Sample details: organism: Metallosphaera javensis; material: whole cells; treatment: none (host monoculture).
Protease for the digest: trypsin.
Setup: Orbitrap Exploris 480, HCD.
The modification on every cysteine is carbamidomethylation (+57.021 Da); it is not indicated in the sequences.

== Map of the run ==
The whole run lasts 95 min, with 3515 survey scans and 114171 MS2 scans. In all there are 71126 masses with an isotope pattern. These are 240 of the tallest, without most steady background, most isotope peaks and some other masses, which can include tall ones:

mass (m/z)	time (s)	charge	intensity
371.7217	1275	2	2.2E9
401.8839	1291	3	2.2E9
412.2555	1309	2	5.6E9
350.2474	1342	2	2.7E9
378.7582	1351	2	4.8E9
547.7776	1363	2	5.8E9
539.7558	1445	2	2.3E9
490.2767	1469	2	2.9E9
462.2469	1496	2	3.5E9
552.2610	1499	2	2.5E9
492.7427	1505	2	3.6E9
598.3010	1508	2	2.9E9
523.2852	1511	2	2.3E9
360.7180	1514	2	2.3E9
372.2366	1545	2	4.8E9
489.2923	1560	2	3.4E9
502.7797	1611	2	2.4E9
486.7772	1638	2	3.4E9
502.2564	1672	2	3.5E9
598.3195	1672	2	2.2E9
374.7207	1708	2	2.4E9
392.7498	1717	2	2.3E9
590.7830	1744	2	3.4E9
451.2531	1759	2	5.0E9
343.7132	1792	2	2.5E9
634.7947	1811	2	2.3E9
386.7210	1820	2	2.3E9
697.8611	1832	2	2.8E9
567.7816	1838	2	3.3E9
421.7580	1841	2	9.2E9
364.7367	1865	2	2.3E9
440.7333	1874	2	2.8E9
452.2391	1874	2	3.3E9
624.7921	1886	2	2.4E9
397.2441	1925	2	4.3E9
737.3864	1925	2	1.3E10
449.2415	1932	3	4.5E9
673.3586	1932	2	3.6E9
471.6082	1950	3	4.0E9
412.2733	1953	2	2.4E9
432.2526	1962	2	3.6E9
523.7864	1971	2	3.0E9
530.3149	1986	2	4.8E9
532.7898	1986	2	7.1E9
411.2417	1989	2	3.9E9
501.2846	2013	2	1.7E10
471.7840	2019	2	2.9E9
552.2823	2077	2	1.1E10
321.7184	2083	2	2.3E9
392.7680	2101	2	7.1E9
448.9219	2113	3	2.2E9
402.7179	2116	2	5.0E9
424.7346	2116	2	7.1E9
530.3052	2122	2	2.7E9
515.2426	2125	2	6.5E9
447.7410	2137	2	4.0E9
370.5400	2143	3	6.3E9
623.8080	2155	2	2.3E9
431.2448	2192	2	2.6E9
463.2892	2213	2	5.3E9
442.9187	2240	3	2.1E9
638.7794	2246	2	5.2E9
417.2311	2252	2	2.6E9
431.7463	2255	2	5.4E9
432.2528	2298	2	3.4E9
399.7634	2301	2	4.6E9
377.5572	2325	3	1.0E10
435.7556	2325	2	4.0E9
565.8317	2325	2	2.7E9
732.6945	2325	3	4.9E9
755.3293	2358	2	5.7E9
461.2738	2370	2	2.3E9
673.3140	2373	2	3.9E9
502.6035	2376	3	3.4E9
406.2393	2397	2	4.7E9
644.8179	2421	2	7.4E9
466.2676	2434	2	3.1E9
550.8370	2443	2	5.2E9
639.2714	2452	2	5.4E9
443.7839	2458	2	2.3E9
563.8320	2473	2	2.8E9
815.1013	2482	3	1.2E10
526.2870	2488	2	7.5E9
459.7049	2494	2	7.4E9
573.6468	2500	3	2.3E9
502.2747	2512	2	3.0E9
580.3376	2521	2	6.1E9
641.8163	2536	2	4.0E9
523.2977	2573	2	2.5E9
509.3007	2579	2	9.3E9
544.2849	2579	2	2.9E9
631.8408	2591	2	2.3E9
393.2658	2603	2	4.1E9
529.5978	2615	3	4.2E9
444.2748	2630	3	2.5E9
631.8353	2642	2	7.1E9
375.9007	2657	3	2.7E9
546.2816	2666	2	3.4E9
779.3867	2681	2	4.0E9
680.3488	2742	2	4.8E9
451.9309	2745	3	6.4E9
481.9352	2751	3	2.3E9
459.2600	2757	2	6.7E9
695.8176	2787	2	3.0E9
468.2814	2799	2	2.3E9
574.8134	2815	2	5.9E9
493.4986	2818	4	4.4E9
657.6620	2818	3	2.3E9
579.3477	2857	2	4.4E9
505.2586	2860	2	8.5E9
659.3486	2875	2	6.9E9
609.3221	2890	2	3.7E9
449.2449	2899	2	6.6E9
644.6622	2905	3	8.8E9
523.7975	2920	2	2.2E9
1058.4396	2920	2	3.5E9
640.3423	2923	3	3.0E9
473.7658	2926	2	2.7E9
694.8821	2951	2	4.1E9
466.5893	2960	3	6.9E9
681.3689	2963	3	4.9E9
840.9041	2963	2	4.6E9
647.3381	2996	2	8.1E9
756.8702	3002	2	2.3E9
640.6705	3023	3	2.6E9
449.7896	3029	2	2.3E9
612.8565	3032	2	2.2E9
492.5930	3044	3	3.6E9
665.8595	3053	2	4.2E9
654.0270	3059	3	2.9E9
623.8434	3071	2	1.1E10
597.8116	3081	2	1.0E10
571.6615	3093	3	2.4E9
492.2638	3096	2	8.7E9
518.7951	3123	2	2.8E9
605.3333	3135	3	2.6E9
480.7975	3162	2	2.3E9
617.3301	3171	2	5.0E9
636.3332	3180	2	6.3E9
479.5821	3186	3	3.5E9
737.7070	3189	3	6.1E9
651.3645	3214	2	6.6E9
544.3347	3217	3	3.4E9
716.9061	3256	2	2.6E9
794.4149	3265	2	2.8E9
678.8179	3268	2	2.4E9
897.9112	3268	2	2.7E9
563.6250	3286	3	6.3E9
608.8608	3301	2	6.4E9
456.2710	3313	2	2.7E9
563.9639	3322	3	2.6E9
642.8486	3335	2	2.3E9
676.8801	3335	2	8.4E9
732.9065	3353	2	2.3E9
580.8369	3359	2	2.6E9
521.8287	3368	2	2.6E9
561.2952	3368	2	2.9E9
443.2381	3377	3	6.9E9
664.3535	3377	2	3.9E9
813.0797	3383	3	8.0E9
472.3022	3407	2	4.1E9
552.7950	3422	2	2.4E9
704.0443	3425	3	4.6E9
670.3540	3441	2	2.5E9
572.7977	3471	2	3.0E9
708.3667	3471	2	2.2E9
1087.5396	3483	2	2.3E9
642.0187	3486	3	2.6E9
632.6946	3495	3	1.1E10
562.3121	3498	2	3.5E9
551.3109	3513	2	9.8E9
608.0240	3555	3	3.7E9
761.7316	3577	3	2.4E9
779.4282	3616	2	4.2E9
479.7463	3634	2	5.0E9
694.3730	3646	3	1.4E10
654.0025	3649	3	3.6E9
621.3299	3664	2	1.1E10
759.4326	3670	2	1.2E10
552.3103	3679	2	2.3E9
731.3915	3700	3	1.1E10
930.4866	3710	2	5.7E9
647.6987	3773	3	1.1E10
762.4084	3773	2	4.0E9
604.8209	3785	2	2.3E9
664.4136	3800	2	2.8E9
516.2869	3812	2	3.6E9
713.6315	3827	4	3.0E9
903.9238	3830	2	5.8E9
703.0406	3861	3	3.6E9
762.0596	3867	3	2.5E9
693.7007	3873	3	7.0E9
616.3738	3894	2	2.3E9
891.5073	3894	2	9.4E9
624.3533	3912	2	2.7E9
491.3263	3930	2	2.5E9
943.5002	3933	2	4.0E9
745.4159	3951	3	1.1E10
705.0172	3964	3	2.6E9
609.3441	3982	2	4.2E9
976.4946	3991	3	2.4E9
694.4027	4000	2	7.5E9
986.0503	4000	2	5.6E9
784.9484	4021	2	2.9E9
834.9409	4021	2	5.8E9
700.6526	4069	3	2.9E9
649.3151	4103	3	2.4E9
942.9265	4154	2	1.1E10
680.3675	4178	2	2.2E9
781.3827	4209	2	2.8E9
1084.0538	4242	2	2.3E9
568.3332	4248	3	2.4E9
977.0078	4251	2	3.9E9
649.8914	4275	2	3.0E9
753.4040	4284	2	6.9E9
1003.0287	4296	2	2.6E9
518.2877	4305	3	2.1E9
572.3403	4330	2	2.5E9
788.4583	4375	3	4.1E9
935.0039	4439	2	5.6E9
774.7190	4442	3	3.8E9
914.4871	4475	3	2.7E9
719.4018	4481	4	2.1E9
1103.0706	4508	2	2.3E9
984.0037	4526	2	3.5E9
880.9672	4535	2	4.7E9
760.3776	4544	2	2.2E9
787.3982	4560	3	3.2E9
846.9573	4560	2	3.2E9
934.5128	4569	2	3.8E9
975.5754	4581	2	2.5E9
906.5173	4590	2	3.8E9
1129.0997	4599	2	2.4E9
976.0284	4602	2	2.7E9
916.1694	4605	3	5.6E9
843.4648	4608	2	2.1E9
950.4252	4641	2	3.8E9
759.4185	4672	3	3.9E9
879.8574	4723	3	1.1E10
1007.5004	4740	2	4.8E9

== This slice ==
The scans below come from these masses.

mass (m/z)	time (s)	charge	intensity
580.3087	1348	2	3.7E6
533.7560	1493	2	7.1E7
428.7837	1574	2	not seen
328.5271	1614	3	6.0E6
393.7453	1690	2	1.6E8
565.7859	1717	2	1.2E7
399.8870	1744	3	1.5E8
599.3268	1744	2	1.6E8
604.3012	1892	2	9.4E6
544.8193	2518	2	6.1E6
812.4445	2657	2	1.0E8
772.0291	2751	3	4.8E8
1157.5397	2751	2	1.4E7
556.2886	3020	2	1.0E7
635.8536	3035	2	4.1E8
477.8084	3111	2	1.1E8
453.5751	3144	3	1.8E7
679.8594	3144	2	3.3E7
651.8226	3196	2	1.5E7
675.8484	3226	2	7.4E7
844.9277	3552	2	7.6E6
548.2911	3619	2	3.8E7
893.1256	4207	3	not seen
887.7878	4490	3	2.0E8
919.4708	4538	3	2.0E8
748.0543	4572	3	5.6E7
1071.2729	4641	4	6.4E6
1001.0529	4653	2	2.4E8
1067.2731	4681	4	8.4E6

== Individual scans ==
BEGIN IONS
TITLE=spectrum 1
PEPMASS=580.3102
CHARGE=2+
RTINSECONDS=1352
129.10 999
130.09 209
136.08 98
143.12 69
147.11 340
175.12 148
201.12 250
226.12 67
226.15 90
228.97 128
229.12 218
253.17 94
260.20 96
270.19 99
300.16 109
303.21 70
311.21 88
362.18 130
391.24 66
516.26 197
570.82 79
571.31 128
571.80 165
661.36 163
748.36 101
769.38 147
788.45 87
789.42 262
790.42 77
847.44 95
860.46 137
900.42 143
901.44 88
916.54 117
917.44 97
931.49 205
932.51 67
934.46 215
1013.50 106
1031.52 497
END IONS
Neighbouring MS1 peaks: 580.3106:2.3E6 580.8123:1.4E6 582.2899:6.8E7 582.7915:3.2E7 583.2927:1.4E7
Assignment: KPSVNQDMLK 99%
Identified fragments:
147.11: y1
260.20: y2
391.24: y3
748.36: y6
847.44: y7
934.46: y8
1031.52: y9
516.26: y9²⁺
226.15: b2
769.38: b7
900.42: b8
1013.50: b9
129.10: y1-H2O
130.09: y1-NH3
917.44: y8-NH3
571.31: prec-H2O²⁺
571.80: prec-NH3²⁺

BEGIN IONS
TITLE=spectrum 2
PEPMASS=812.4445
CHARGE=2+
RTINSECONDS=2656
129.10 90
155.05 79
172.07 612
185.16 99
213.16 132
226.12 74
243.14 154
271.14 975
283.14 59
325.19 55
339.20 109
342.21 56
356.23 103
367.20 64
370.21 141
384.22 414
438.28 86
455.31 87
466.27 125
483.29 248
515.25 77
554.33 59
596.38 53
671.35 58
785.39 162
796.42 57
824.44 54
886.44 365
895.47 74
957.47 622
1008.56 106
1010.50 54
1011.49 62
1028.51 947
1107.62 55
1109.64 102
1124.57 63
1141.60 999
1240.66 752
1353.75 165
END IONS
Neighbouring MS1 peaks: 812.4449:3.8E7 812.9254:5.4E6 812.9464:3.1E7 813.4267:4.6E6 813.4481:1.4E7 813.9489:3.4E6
Assignment: GNVIVIAATNRPNAVD 99%
Identified fragments:
515.25: y5
671.35: y6
785.39: y7
886.44: y8
957.47: y9
1028.51: y10
1141.60: y11
1240.66: y12
1353.75: y13
172.07: b2
271.14: b3
384.22: b4
483.29: b5
596.38: b6
1109.64: b11
1010.50: y10-H2O
1011.49: y10-NH3
1124.57: y11-NH3
155.05: b2-NH3
367.20: b4-NH3
466.27: b5-NH3
243.14: a3
356.23: a4
185.16: internal VI-CO
213.16: internal VI
283.14: internal PNA

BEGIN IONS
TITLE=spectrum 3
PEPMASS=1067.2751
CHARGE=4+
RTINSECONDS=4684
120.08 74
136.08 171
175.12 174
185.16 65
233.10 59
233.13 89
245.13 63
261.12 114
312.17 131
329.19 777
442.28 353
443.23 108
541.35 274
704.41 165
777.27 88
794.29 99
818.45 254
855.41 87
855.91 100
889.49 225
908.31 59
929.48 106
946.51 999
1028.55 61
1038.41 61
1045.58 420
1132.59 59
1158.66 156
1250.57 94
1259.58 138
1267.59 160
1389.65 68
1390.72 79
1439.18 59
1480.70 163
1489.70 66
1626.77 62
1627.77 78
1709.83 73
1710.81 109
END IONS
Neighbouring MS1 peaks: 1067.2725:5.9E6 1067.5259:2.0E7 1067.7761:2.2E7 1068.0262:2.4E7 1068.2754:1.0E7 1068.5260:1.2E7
Assignment: SSQDDNFMILVPMFHVHQWGFPYVTMLVGANYVLPGR 90%
Identified fragments:
175.12: y1
329.19: y3
442.28: y4
541.35: y5
704.41: y6
818.45: y7
889.49: y8
946.51: y9
1045.58: y10
1158.66: y11
794.29: b7
1250.57: b11
312.17: y3-NH3
929.48: y9-NH3
1028.55: y10-NH3
777.27: b7-NH3
908.31: b8-NH3
233.10: internal TM
233.13: internal PY-CO
245.13: internal MI
261.12: internal PY
120.08: immonium F
136.08: immonium Y

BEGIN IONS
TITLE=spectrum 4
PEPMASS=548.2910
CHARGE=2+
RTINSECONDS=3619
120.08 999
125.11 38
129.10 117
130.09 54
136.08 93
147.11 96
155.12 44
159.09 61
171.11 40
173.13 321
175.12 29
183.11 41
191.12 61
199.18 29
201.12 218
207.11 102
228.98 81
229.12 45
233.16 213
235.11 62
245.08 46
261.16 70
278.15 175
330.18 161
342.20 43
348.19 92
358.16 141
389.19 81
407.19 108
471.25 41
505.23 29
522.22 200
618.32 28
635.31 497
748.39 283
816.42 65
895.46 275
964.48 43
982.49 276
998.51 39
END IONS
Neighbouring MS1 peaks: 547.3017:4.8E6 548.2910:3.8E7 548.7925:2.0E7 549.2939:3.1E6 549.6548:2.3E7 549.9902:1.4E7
Assignment: no reliable match

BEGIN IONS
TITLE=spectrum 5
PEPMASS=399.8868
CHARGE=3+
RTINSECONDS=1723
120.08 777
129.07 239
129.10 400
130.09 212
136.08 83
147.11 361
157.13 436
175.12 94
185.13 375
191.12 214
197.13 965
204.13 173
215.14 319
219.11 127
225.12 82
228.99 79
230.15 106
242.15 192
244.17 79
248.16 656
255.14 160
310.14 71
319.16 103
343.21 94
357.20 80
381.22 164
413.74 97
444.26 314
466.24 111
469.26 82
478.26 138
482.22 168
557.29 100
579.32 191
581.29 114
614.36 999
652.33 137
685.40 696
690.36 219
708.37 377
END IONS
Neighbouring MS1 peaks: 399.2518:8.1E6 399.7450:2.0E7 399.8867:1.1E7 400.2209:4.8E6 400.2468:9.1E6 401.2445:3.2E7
Assignment: EIEIRPPDTK 99%
Identified fragments:
147.11: y1
248.16: y2
357.20: y6²⁺
413.74: y7²⁺
478.26: y8²⁺
129.10: y1-H2O
130.09: y1-NH3
230.15: y2-H2O
469.26: y8-H2O²⁺
225.12: b2-H2O
215.14: a2
310.14: internal PPD
466.24: internal RPPD

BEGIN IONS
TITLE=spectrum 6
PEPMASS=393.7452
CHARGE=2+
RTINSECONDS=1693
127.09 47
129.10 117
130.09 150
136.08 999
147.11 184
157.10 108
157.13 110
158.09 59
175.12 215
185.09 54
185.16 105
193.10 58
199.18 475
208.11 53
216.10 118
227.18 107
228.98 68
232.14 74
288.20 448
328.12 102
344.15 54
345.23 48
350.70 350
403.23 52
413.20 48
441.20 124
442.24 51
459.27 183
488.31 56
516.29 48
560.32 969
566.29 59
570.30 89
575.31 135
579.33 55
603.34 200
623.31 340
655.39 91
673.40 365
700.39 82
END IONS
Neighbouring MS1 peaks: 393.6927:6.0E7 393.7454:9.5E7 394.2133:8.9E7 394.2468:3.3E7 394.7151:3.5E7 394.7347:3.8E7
Assignment: ILTNIGR 98%
Identified fragments:
175.12: y1
232.14: y2
345.23: y3
459.27: y4
560.32: y5
673.40: y6
227.18: b2
158.09: y1-NH3
442.24: y4-NH3
655.39: y6-H2O
199.18: a2

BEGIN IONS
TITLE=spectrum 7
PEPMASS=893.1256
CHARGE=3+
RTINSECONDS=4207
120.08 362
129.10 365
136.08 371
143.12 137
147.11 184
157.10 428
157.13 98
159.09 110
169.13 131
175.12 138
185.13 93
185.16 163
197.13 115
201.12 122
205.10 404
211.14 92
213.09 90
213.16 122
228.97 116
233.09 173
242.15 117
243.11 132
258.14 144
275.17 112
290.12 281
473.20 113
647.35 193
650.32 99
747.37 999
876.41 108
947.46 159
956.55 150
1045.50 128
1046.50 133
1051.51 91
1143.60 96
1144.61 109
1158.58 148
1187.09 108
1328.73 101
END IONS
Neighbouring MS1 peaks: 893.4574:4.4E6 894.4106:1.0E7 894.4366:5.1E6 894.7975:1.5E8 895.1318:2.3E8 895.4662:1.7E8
Assignment: TMGLNQVIVAITKM[Oxidation]DVAEPPYDQK 90%
Identified fragments:
147.11: y1
275.17: y2
650.32: y5
747.37: y6
876.41: y7
947.46: y8
233.09: b2
290.12: b3
129.10: y1-H2O
258.14: y2-NH3
205.10: a2
157.13: internal AI-CO
185.13: internal AI
185.16: internal VI-CO
213.16: internal VI
243.11: internal NQ
473.20: internal PPYD
136.08: immonium Y

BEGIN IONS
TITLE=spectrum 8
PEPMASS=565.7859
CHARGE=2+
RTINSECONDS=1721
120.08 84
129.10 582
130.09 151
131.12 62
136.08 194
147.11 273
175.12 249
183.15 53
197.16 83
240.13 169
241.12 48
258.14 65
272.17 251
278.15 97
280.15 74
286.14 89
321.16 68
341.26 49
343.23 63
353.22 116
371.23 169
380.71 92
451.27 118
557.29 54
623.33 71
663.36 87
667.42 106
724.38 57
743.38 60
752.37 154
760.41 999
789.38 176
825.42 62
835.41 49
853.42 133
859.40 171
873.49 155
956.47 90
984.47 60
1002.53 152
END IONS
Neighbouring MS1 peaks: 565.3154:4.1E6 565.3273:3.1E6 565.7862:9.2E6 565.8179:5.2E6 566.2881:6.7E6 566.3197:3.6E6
Assignment: RGYVFETMK 99%
Identified fragments:
147.11: y1
278.15: y2
623.33: b5
752.37: b6
853.42: b7
984.47: b8
129.10: y1-H2O
130.09: y1-NH3
956.47: y8-H2O
835.41: b7-H2O
724.38: a6
825.42: a7
120.08: immonium F
136.08: immonium Y
Probably co-isolated: KEIPGFIGNR/2 at m/z 565.82, with y1 175.12, b2 258.14, b3 371.23, y6 663.36, y7 760.41, y8 873.49, y9 1002.53

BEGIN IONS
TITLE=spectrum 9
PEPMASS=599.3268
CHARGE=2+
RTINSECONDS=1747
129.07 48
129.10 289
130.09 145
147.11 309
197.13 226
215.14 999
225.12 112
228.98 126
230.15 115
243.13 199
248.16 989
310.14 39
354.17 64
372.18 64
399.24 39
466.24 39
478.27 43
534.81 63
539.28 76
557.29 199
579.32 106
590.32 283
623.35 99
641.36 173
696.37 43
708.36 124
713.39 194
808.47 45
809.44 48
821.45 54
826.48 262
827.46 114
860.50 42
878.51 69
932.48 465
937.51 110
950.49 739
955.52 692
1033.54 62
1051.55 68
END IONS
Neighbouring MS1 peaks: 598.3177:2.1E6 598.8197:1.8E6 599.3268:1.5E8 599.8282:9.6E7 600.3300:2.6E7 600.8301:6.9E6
Same neutral mass as scan 5, at another charge and at about the same time. Recurring here: that scan's y1, y2 and y8²⁺.
Assignment: EIEIRPPDTK 99%
Identified fragments:
147.11: y1
248.16: y2
557.29: y5
713.39: y6
826.48: y7
955.52: y8
478.27: y8²⁺
534.81: y9²⁺
243.13: b2
372.18: b3
641.36: b5
950.49: b8
129.10: y1-H2O
130.09: y1-NH3
230.15: y2-H2O
539.28: y5-H2O
696.37: y6-NH3
808.47: y7-H2O
937.51: y8-H2O
225.12: b2-H2O
354.17: b3-H2O
623.35: b5-H2O
932.48: b8-H2O
1033.54: b9-H2O
215.14: a2
590.32: prec-H2O²⁺
310.14: internal PPD
399.24: internal EIR
466.24: internal RPPD

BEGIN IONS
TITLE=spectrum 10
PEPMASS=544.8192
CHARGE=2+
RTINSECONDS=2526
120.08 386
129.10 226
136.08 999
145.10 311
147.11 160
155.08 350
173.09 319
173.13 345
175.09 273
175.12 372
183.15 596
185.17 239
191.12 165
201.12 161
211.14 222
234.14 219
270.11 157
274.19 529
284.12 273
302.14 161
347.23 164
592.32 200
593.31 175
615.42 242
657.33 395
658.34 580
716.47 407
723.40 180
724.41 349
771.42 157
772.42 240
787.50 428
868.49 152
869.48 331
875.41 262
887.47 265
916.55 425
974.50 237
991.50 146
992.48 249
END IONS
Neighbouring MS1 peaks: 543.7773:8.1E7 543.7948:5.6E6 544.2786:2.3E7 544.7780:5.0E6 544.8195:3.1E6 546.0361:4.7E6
Assignment: ATEATTLILR 99%
Identified fragments:
175.12: y1
615.42: y5
716.47: y6
787.50: y7
916.55: y8
173.09: b2
302.14: b3
155.08: b2-H2O
284.12: b3-H2O
145.10: a2

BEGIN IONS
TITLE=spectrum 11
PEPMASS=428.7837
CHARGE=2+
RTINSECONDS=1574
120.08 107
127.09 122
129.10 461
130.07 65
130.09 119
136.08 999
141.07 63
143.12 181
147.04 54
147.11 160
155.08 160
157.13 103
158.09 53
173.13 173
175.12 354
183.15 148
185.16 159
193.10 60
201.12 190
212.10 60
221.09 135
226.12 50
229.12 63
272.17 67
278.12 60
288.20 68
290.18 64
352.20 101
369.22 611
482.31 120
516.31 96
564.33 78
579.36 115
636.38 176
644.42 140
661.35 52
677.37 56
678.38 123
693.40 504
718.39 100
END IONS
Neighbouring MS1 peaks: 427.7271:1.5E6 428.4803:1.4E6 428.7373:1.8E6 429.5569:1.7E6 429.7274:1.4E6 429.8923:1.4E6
Assignment: VLKDIIR 75%; something else 25%
Identified fragments:
175.12: y1
288.20: y2
516.31: y4
644.42: y5
158.09: y1-NH3
185.16: a2

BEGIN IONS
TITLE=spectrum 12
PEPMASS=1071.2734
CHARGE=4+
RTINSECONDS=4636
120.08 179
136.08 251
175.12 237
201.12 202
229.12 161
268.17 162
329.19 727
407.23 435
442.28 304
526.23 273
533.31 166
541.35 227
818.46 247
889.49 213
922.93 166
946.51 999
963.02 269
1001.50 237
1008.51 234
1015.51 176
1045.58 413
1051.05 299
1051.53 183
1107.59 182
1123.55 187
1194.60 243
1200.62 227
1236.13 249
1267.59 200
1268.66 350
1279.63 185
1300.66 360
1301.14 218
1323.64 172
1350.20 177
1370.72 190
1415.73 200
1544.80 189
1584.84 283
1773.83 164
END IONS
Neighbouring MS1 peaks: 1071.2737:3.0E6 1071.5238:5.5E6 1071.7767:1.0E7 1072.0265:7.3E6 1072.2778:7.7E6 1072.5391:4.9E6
Assignment: SSQDDNFMILVPMFHVHQWGFPYVTM[Oxidation]LVGANYVLPGR 20%; SSQDDNFM[Oxidation]ILVPMFHVHQWGFPYVTMLVGANYVLPGR 20%; SSQDDNFMILVPM[Oxidation]FHVHQWGFPYVTMLVGANYVLPGR 15%; something else 45%
Localization is not certain.
Identified fragments, assuming the first:
175.12: y1
329.19: y3
442.28: y4
541.35: y5
818.46: y7
889.49: y8
946.51: y9
1045.58: y10
268.17: internal LPG
120.08: immonium F
136.08: immonium Y

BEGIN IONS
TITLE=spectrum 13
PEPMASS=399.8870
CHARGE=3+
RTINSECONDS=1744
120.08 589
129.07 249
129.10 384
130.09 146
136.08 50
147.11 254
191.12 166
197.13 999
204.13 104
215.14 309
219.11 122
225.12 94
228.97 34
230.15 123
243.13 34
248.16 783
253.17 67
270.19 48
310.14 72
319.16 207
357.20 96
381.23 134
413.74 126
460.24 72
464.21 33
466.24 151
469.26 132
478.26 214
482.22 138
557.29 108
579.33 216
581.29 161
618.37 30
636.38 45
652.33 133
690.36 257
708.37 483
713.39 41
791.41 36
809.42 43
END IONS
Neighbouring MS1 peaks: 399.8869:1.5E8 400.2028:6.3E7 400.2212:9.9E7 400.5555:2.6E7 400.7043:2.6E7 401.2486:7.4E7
The same neutral mass as scan 9, at another charge and at about the same time. Shared peaks include scan 9's b2, y1, y2, y5, y6 and y8²⁺.
Assignment: EIEIRPPDTK 99%
Identified fragments:
147.11: y1
248.16: y2
460.24: y4
557.29: y5
713.39: y6
357.20: y6²⁺
413.74: y7²⁺
478.26: y8²⁺
243.13: b2
129.10: y1-H2O
130.09: y1-NH3
230.15: y2-H2O
469.26: y8-H2O²⁺
225.12: b2-H2O
215.14: a2
310.14: internal PPD
466.24: internal RPPD

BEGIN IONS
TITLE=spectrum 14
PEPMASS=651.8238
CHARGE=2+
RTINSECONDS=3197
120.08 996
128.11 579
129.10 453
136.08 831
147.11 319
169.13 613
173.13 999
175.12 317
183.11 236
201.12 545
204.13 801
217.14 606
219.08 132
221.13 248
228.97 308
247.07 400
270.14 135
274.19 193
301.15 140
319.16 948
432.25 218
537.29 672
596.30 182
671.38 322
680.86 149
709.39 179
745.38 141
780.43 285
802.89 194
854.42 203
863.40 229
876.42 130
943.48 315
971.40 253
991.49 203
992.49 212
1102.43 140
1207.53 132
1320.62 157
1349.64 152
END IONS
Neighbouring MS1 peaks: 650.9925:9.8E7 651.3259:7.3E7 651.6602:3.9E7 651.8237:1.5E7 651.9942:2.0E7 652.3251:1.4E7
Assignment: MDIYALGATGYK 99%
Identified fragments:
147.11: y1
596.30: y6
709.39: y7
780.43: y8
943.48: y9
247.07: b2
129.10: y1-H2O
219.08: a2
136.08: immonium Y

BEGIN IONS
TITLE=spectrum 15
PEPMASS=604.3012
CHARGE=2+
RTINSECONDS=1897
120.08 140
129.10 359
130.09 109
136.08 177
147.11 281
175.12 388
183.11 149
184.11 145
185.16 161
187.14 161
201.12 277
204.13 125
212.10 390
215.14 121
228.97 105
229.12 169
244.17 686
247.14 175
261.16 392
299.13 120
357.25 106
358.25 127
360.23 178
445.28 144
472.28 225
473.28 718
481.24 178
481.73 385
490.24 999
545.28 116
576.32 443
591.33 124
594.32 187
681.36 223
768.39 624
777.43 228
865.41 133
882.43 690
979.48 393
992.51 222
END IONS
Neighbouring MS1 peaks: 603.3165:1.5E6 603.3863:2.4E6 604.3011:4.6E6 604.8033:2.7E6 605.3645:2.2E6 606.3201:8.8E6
Assignment: LDPNSSAYVGGK 85%; something else 15%
Identified fragments:
147.11: y1
204.13: y2
261.16: y3
360.23: y4
594.32: y6
681.36: y7
768.39: y8
882.43: y9
979.48: y10
490.24: y10²⁺
229.12: b2
129.10: y1-H2O
130.09: y1-NH3
865.41: y9-NH3
481.24: y10-H2O²⁺
481.73: y10-NH3²⁺
201.12: a2
184.11: internal PN-CO
212.10: internal PN
299.13: internal PNS
136.08: immonium Y

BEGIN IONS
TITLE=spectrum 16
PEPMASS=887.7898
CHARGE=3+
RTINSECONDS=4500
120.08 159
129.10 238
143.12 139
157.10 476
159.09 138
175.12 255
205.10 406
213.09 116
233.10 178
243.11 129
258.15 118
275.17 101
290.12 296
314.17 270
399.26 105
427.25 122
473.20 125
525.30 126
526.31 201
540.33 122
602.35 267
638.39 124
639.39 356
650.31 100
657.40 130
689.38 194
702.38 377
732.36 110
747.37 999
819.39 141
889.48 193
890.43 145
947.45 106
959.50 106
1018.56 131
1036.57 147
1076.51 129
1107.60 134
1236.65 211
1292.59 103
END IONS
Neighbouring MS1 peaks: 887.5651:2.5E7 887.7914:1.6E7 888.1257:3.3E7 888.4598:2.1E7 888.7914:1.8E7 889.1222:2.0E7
Against scan 7, the neutral mass is about 16.01 Da lighter. The peaks in common include that scan's b2, b3, y2, y5, y6 and y8.
Assignment: TMGLNQVIVAITKMDVAEPPYDQK 90%
Identified fragments:
275.17: y2
650.31: y5
747.37: y6
947.45: y8
1292.59: y11
959.50: y17²⁺
233.10: b2
290.12: b3
129.10: y1-H2O
258.15: y2-NH3
205.10: a2
473.20: internal PPYD

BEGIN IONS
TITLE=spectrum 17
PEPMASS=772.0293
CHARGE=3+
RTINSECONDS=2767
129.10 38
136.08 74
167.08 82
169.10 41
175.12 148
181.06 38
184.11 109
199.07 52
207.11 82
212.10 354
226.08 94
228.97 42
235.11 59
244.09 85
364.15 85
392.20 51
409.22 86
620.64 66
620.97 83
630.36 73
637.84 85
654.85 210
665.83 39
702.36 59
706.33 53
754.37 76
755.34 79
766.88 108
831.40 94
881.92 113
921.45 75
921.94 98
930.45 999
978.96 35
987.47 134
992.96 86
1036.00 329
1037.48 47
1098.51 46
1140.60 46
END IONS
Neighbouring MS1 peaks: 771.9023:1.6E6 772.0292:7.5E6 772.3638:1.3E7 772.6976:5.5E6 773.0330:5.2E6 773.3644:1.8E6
Assignment: ENPNPTEEEIREGISGNLCR 99%
Identified fragments:
175.12: y1
706.33: y6
637.84: y11²⁺
702.36: y12²⁺
766.88: y13²⁺
831.40: y14²⁺
881.92: y15²⁺
930.45: y16²⁺
987.47: y17²⁺
1036.00: y18²⁺
244.09: b2
921.45: y16-H2O²⁺
921.94: y16-NH3²⁺
978.96: y17-NH3²⁺
226.08: b2-H2O
184.11: internal NP-CO
212.10: internal NP

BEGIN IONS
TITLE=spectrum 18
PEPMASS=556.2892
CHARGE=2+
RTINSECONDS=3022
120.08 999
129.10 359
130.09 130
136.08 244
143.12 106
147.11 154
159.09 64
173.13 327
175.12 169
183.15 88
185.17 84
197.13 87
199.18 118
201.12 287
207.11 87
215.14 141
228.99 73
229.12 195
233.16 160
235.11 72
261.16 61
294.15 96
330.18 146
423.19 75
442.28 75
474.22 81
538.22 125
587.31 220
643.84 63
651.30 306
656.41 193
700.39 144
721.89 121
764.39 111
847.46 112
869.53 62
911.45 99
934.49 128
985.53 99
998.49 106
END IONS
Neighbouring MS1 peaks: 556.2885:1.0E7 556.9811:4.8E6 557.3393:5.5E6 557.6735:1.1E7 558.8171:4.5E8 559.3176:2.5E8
Assignment: no reliable match

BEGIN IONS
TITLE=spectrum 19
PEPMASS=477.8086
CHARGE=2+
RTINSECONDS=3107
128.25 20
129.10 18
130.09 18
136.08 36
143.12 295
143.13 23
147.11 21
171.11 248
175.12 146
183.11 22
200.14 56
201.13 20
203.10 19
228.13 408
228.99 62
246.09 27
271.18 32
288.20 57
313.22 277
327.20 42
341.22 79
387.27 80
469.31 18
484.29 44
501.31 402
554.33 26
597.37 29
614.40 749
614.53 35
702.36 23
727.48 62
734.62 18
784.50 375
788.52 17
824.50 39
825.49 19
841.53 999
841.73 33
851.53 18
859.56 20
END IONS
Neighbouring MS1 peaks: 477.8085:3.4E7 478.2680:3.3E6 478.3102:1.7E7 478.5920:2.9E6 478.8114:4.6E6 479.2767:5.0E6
Assignment: unassigned

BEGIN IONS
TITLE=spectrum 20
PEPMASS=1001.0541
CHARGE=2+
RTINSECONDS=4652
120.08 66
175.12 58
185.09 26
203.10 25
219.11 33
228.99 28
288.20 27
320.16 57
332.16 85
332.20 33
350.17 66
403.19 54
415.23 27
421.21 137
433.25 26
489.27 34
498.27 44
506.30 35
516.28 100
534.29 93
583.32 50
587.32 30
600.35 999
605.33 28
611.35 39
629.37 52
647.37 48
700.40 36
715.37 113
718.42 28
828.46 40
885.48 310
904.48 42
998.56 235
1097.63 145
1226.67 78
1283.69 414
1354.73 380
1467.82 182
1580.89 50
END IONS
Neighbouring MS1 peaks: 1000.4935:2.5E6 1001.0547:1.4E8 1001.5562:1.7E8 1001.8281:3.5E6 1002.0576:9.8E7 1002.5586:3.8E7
Assignment: TTFALLAGEVLGIDPNEIK 90%
Identified fragments:
600.35: y5
715.37: y6
828.46: y7
885.48: y8
998.56: y9
1097.63: y10
1226.67: y11
1283.69: y12
1354.73: y13
1467.82: y14
1580.89: y15
203.10: b2
350.17: b3
421.21: b4
534.29: b5
647.37: b6
718.42: b7
904.48: b9
583.32: y5-NH3
605.33: y11-NH3²⁺
185.09: b2-H2O
332.16: b3-H2O
403.19: b4-H2O
516.28: b5-H2O
629.37: b6-H2O
700.40: b7-H2O
506.30: a5
219.11: internal FA
332.20: internal FAL
433.25: internal TFAL
120.08: immonium F

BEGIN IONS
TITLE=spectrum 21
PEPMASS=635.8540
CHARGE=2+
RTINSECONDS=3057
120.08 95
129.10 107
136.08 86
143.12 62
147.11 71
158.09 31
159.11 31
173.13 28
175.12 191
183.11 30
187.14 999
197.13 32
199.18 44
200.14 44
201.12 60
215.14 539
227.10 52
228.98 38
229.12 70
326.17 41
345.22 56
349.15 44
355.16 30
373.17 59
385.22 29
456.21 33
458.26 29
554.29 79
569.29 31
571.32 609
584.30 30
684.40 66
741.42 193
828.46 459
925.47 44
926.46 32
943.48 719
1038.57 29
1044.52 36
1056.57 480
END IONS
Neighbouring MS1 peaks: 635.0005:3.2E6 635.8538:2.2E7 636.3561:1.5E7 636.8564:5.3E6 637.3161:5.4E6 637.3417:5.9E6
Assignment: unknown

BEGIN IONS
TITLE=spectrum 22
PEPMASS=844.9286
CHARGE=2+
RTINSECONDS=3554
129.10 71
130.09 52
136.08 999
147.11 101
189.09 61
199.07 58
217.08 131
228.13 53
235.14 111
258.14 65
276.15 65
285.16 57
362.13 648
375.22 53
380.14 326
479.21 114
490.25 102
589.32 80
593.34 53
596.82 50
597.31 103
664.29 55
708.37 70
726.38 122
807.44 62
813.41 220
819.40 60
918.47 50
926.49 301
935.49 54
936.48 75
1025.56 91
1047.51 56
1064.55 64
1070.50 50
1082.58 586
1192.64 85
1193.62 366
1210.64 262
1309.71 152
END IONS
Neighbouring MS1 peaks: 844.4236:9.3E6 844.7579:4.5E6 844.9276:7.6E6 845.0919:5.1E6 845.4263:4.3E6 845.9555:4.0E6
Assignment: DTYVQGVLSHVDVEK 99%
Identified fragments:
147.11: y1
276.15: y2
375.22: y3
490.25: y4
589.32: y5
726.38: y6
813.41: y7
926.49: y8
1025.56: y9
1082.58: y10
1210.64: y11
1309.71: y12
217.08: b2
380.14: b3
479.21: b4
664.29: b6
129.10: y1-H2O
130.09: y1-NH3
258.14: y2-H2O
708.37: y6-H2O
1192.64: y11-H2O
1193.62: y11-NH3
596.82: y11-H2O²⁺
597.31: y11-NH3²⁺
199.07: b2-H2O
362.13: b3-H2O
189.09: a2
228.13: internal VQ
285.16: internal VQG
136.08: immonium Y

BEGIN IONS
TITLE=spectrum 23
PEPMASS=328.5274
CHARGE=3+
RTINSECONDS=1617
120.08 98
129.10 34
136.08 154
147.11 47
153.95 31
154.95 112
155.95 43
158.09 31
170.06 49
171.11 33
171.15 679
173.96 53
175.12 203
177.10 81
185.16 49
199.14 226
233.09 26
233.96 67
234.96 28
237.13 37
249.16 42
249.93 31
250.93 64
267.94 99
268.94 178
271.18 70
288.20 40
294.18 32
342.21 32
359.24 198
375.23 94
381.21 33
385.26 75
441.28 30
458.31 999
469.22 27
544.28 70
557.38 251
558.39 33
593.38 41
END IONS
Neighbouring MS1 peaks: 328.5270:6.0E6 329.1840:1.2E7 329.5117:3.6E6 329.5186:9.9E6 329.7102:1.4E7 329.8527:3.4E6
Assignment: LYNPIVHK 60%; something else 40%
Identified fragments:
147.11: y1
593.38: y5
129.10: y1-H2O
249.16: a2
136.08: immonium Y

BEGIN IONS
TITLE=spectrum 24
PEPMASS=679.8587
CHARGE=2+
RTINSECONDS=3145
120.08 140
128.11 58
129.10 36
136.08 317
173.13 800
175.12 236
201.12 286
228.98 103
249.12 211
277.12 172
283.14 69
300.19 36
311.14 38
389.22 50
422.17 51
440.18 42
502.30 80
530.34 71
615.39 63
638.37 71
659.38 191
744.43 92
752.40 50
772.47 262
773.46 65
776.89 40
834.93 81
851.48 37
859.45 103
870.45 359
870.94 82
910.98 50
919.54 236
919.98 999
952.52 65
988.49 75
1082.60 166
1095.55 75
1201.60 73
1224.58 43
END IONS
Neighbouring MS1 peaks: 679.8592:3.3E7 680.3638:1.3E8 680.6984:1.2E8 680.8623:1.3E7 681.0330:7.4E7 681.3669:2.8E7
Assignment: EFYFLELNKR 90%; EFYFLEINKR 10%
Mass alone cannot separate the I and L versions.
Identified fragments, assuming the first:
175.12: y1
530.34: y4
659.38: y5
772.47: y6
919.54: y7
1082.60: y8
277.12: b2
440.18: b3
422.17: b3-H2O
249.12: a2
120.08: immonium F
136.08: immonium Y

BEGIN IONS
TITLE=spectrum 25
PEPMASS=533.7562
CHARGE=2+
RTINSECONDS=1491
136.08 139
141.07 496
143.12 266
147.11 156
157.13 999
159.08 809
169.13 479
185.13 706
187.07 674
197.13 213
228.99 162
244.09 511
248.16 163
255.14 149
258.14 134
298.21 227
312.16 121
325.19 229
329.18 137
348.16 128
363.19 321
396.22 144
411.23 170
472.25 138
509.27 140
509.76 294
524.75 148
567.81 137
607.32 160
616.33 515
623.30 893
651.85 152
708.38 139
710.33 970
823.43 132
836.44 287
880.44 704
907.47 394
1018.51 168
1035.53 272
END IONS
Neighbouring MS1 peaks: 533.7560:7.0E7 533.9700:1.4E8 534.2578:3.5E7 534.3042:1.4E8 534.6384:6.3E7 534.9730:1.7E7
Assignment: none found

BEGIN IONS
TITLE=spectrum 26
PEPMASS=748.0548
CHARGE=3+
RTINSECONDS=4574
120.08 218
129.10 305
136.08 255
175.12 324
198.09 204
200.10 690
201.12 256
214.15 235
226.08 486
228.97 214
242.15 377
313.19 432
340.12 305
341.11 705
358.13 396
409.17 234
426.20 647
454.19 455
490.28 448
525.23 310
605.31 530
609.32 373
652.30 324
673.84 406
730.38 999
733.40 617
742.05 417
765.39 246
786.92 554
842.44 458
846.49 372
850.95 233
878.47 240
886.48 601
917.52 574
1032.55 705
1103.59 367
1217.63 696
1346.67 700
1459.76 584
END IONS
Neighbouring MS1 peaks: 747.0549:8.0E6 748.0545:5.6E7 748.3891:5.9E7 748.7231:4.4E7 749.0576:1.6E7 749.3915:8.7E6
Assignment: QNDIAQILENADALKDALMR 99%
Identified fragments:
175.12: y1
490.28: y4
605.31: y5
733.40: y6
846.49: y7
917.52: y8
1032.55: y9
1103.59: y10
1217.63: y11
609.32: y11²⁺
1346.67: y12
673.84: y12²⁺
1459.76: y13
730.38: y13²⁺
786.92: y14²⁺
850.95: y15²⁺
886.48: y16²⁺
358.13: b3
842.44: y15-NH3²⁺
226.08: b2-NH3
340.12: b3-H2O
341.11: b3-NH3
454.19: b4-NH3
525.23: b5-NH3
652.30: b6-H2O
765.39: b7-H2O
878.47: b8-H2O
742.05: prec-H2O³⁺
200.10: internal AQ
214.15: internal QI-CO
242.15: internal QI
313.19: internal IAQ

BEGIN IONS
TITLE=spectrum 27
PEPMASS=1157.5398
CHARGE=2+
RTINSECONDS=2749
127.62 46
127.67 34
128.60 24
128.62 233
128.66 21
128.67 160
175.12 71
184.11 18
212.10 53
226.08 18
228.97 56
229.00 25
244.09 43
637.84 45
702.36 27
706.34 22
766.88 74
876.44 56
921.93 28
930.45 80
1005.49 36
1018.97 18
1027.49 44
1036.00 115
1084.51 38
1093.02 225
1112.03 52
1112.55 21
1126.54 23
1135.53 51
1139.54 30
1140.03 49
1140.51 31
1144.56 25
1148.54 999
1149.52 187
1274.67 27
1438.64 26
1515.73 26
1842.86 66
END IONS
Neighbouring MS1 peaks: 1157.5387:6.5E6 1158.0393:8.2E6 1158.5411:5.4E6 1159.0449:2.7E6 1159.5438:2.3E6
The same neutral mass as scan 17, in a different charge state and at about the same time. Shared peaks include scan 17's b2, y1, y6, y11²⁺, y12²⁺, y13²⁺, y16²⁺ and y18²⁺.
Assignment: ENPNPTEEEIREGISGNLCR 99%
Identified fragments:
175.12: y1
706.34: y6
876.44: y8
1005.49: y9
1274.67: y11
637.84: y11²⁺
702.36: y12²⁺
766.88: y13²⁺
930.45: y16²⁺
1036.00: y18²⁺
1093.02: y19²⁺
244.09: b2
1438.64: b12
1144.56: y10-NH3
1515.73: y13-NH3
1842.86: y16-NH3
921.93: y16-NH3²⁺
1027.49: y18-NH3²⁺
1084.51: y19-NH3²⁺
226.08: b2-H2O
1148.54: prec-H2O²⁺
184.11: internal NP-CO
212.10: internal NP

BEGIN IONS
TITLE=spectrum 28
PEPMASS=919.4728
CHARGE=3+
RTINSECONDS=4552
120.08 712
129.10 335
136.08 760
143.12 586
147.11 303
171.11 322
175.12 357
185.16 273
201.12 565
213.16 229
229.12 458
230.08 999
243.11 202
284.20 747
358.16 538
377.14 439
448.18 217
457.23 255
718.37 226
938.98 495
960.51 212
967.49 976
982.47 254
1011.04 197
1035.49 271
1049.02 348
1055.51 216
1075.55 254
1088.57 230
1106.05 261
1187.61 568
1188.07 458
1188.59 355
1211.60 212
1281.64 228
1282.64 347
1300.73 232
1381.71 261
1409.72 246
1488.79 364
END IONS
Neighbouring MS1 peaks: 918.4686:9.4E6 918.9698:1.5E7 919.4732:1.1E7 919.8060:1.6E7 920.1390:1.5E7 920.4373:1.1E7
Assignment: GILVYNYGPFGNEEMVK[Methyl]IAEELTR 20%; GILVYNYGPFGNE[Methyl]EMVKIAEELTR 5%; GILVYNYGPFGNEE[Methyl]MVKIAEELTR 5%; something else 70%
Localization is not certain.
Identified fragments, assuming the first:
175.12: y1
718.37: y6
938.98: y16²⁺
967.49: y17²⁺
1049.02: y18²⁺
1106.05: y19²⁺
171.11: b2
284.20: b3
1282.64: b23-H2O²⁺
143.12: a2
448.18: internal FGNE
120.08: immonium F
136.08: immonium Y

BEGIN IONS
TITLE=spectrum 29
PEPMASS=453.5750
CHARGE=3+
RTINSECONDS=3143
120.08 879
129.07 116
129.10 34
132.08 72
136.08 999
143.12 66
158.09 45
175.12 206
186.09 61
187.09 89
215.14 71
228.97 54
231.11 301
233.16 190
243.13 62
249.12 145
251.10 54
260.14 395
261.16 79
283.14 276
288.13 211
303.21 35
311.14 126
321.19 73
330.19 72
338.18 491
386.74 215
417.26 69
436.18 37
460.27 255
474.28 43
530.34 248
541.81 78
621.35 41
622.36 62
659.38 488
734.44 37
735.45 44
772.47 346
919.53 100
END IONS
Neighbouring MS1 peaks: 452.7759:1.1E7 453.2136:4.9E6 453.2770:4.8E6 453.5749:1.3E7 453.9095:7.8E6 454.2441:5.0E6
The same neutral mass as scan 24, in a different charge state and at about the same time. Shared peaks include that scan's y1, y4, y5, y6 and y7.
Assignment: EFYFLELNKR 90%; EFYFLEINKR 10%
Mass alone cannot separate the I and L versions.
Identified fragments, assuming the first:
175.12: y1
303.21: y2
417.26: y3
530.34: y4
659.38: y5
330.19: y5²⁺
772.47: y6
386.74: y6²⁺
919.53: y7
460.27: y7²⁺
541.81: y8²⁺
158.09: y1-NH3
321.19: y5-H2O²⁺
249.12: a2
215.14: internal LE-CO
243.13: internal LE
283.14: internal FY-CO
311.14: internal FY
120.08: immonium F
136.08: immonium Y

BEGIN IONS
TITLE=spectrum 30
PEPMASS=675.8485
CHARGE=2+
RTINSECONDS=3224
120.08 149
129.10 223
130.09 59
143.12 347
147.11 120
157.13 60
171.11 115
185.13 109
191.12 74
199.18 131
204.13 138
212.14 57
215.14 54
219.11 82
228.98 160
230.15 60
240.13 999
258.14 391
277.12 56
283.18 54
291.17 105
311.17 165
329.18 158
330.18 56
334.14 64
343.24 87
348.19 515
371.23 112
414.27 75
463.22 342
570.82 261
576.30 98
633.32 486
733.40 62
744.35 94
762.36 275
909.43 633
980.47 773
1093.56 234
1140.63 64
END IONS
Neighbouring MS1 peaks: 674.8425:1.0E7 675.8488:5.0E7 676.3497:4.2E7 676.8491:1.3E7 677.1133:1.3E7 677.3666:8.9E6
Assignment: GSIIAFEGIDGSGK 99%
Identified fragments:
147.11: y1
204.13: y2
291.17: y3
348.19: y4
463.22: y5
576.30: y6
633.32: y7
762.36: y8
909.43: y9
980.47: y10
1093.56: y11
258.14: b3
371.23: b4
129.10: y1-H2O
130.09: y1-NH3
330.18: y4-H2O
744.35: y8-H2O
240.13: b3-H2O
230.15: a3
343.24: a4
143.12: internal GI-CO
157.13: internal IA-CO
171.11: internal GI
185.13: internal IA
191.12: internal AF-CO
219.11: internal AF
277.12: internal FE
334.14: internal FEG
120.08: immonium F

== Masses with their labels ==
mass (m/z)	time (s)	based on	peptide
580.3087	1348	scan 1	KPSVNQDMLK
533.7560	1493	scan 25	not assigned
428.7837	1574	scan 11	VLKDIIR (uncertain)
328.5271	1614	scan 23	LYNPIVHK (uncertain)
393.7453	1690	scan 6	ILTNIGR
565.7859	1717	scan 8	RGYVFETMK
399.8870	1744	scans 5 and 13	EIEIRPPDTK
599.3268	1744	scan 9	EIEIRPPDTK
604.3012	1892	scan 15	LDPNSSAYVGGK
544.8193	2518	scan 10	ATEATTLILR
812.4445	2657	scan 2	GNVIVIAATNRPNAVD
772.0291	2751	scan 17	ENPNPTEEEIREGISGNLCR
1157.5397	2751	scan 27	ENPNPTEEEIREGISGNLCR
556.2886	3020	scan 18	not assigned
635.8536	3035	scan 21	not assigned
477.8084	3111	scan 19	not assigned
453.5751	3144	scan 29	EFYFLELNKR
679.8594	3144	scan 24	EFYFLELNKR
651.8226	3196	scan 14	MDIYALGATGYK
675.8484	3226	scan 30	GSIIAFEGIDGSGK
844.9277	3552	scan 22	DTYVQGVLSHVDVEK
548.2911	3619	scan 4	not assigned
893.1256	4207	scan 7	TMGLNQVIVAITKM[Oxidation]DVAEPPYDQK
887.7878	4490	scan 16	TMGLNQVIVAITKMDVAEPPYDQK
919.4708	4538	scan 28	GILVYNYGPFGNEEMVK[Methyl]IAEELTR (only a guess)
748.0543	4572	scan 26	QNDIAQILENADALKDALMR
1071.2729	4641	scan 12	SSQDDNFMILVPMFHVHQWGFPYVTM[Oxidation]LVGANYVLPGR (only a guess)
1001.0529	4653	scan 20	TTFALLAGEVLGIDPNEIK
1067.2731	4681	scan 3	SSQDDNFMILVPMFHVHQWGFPYVTMLVGANYVLPGR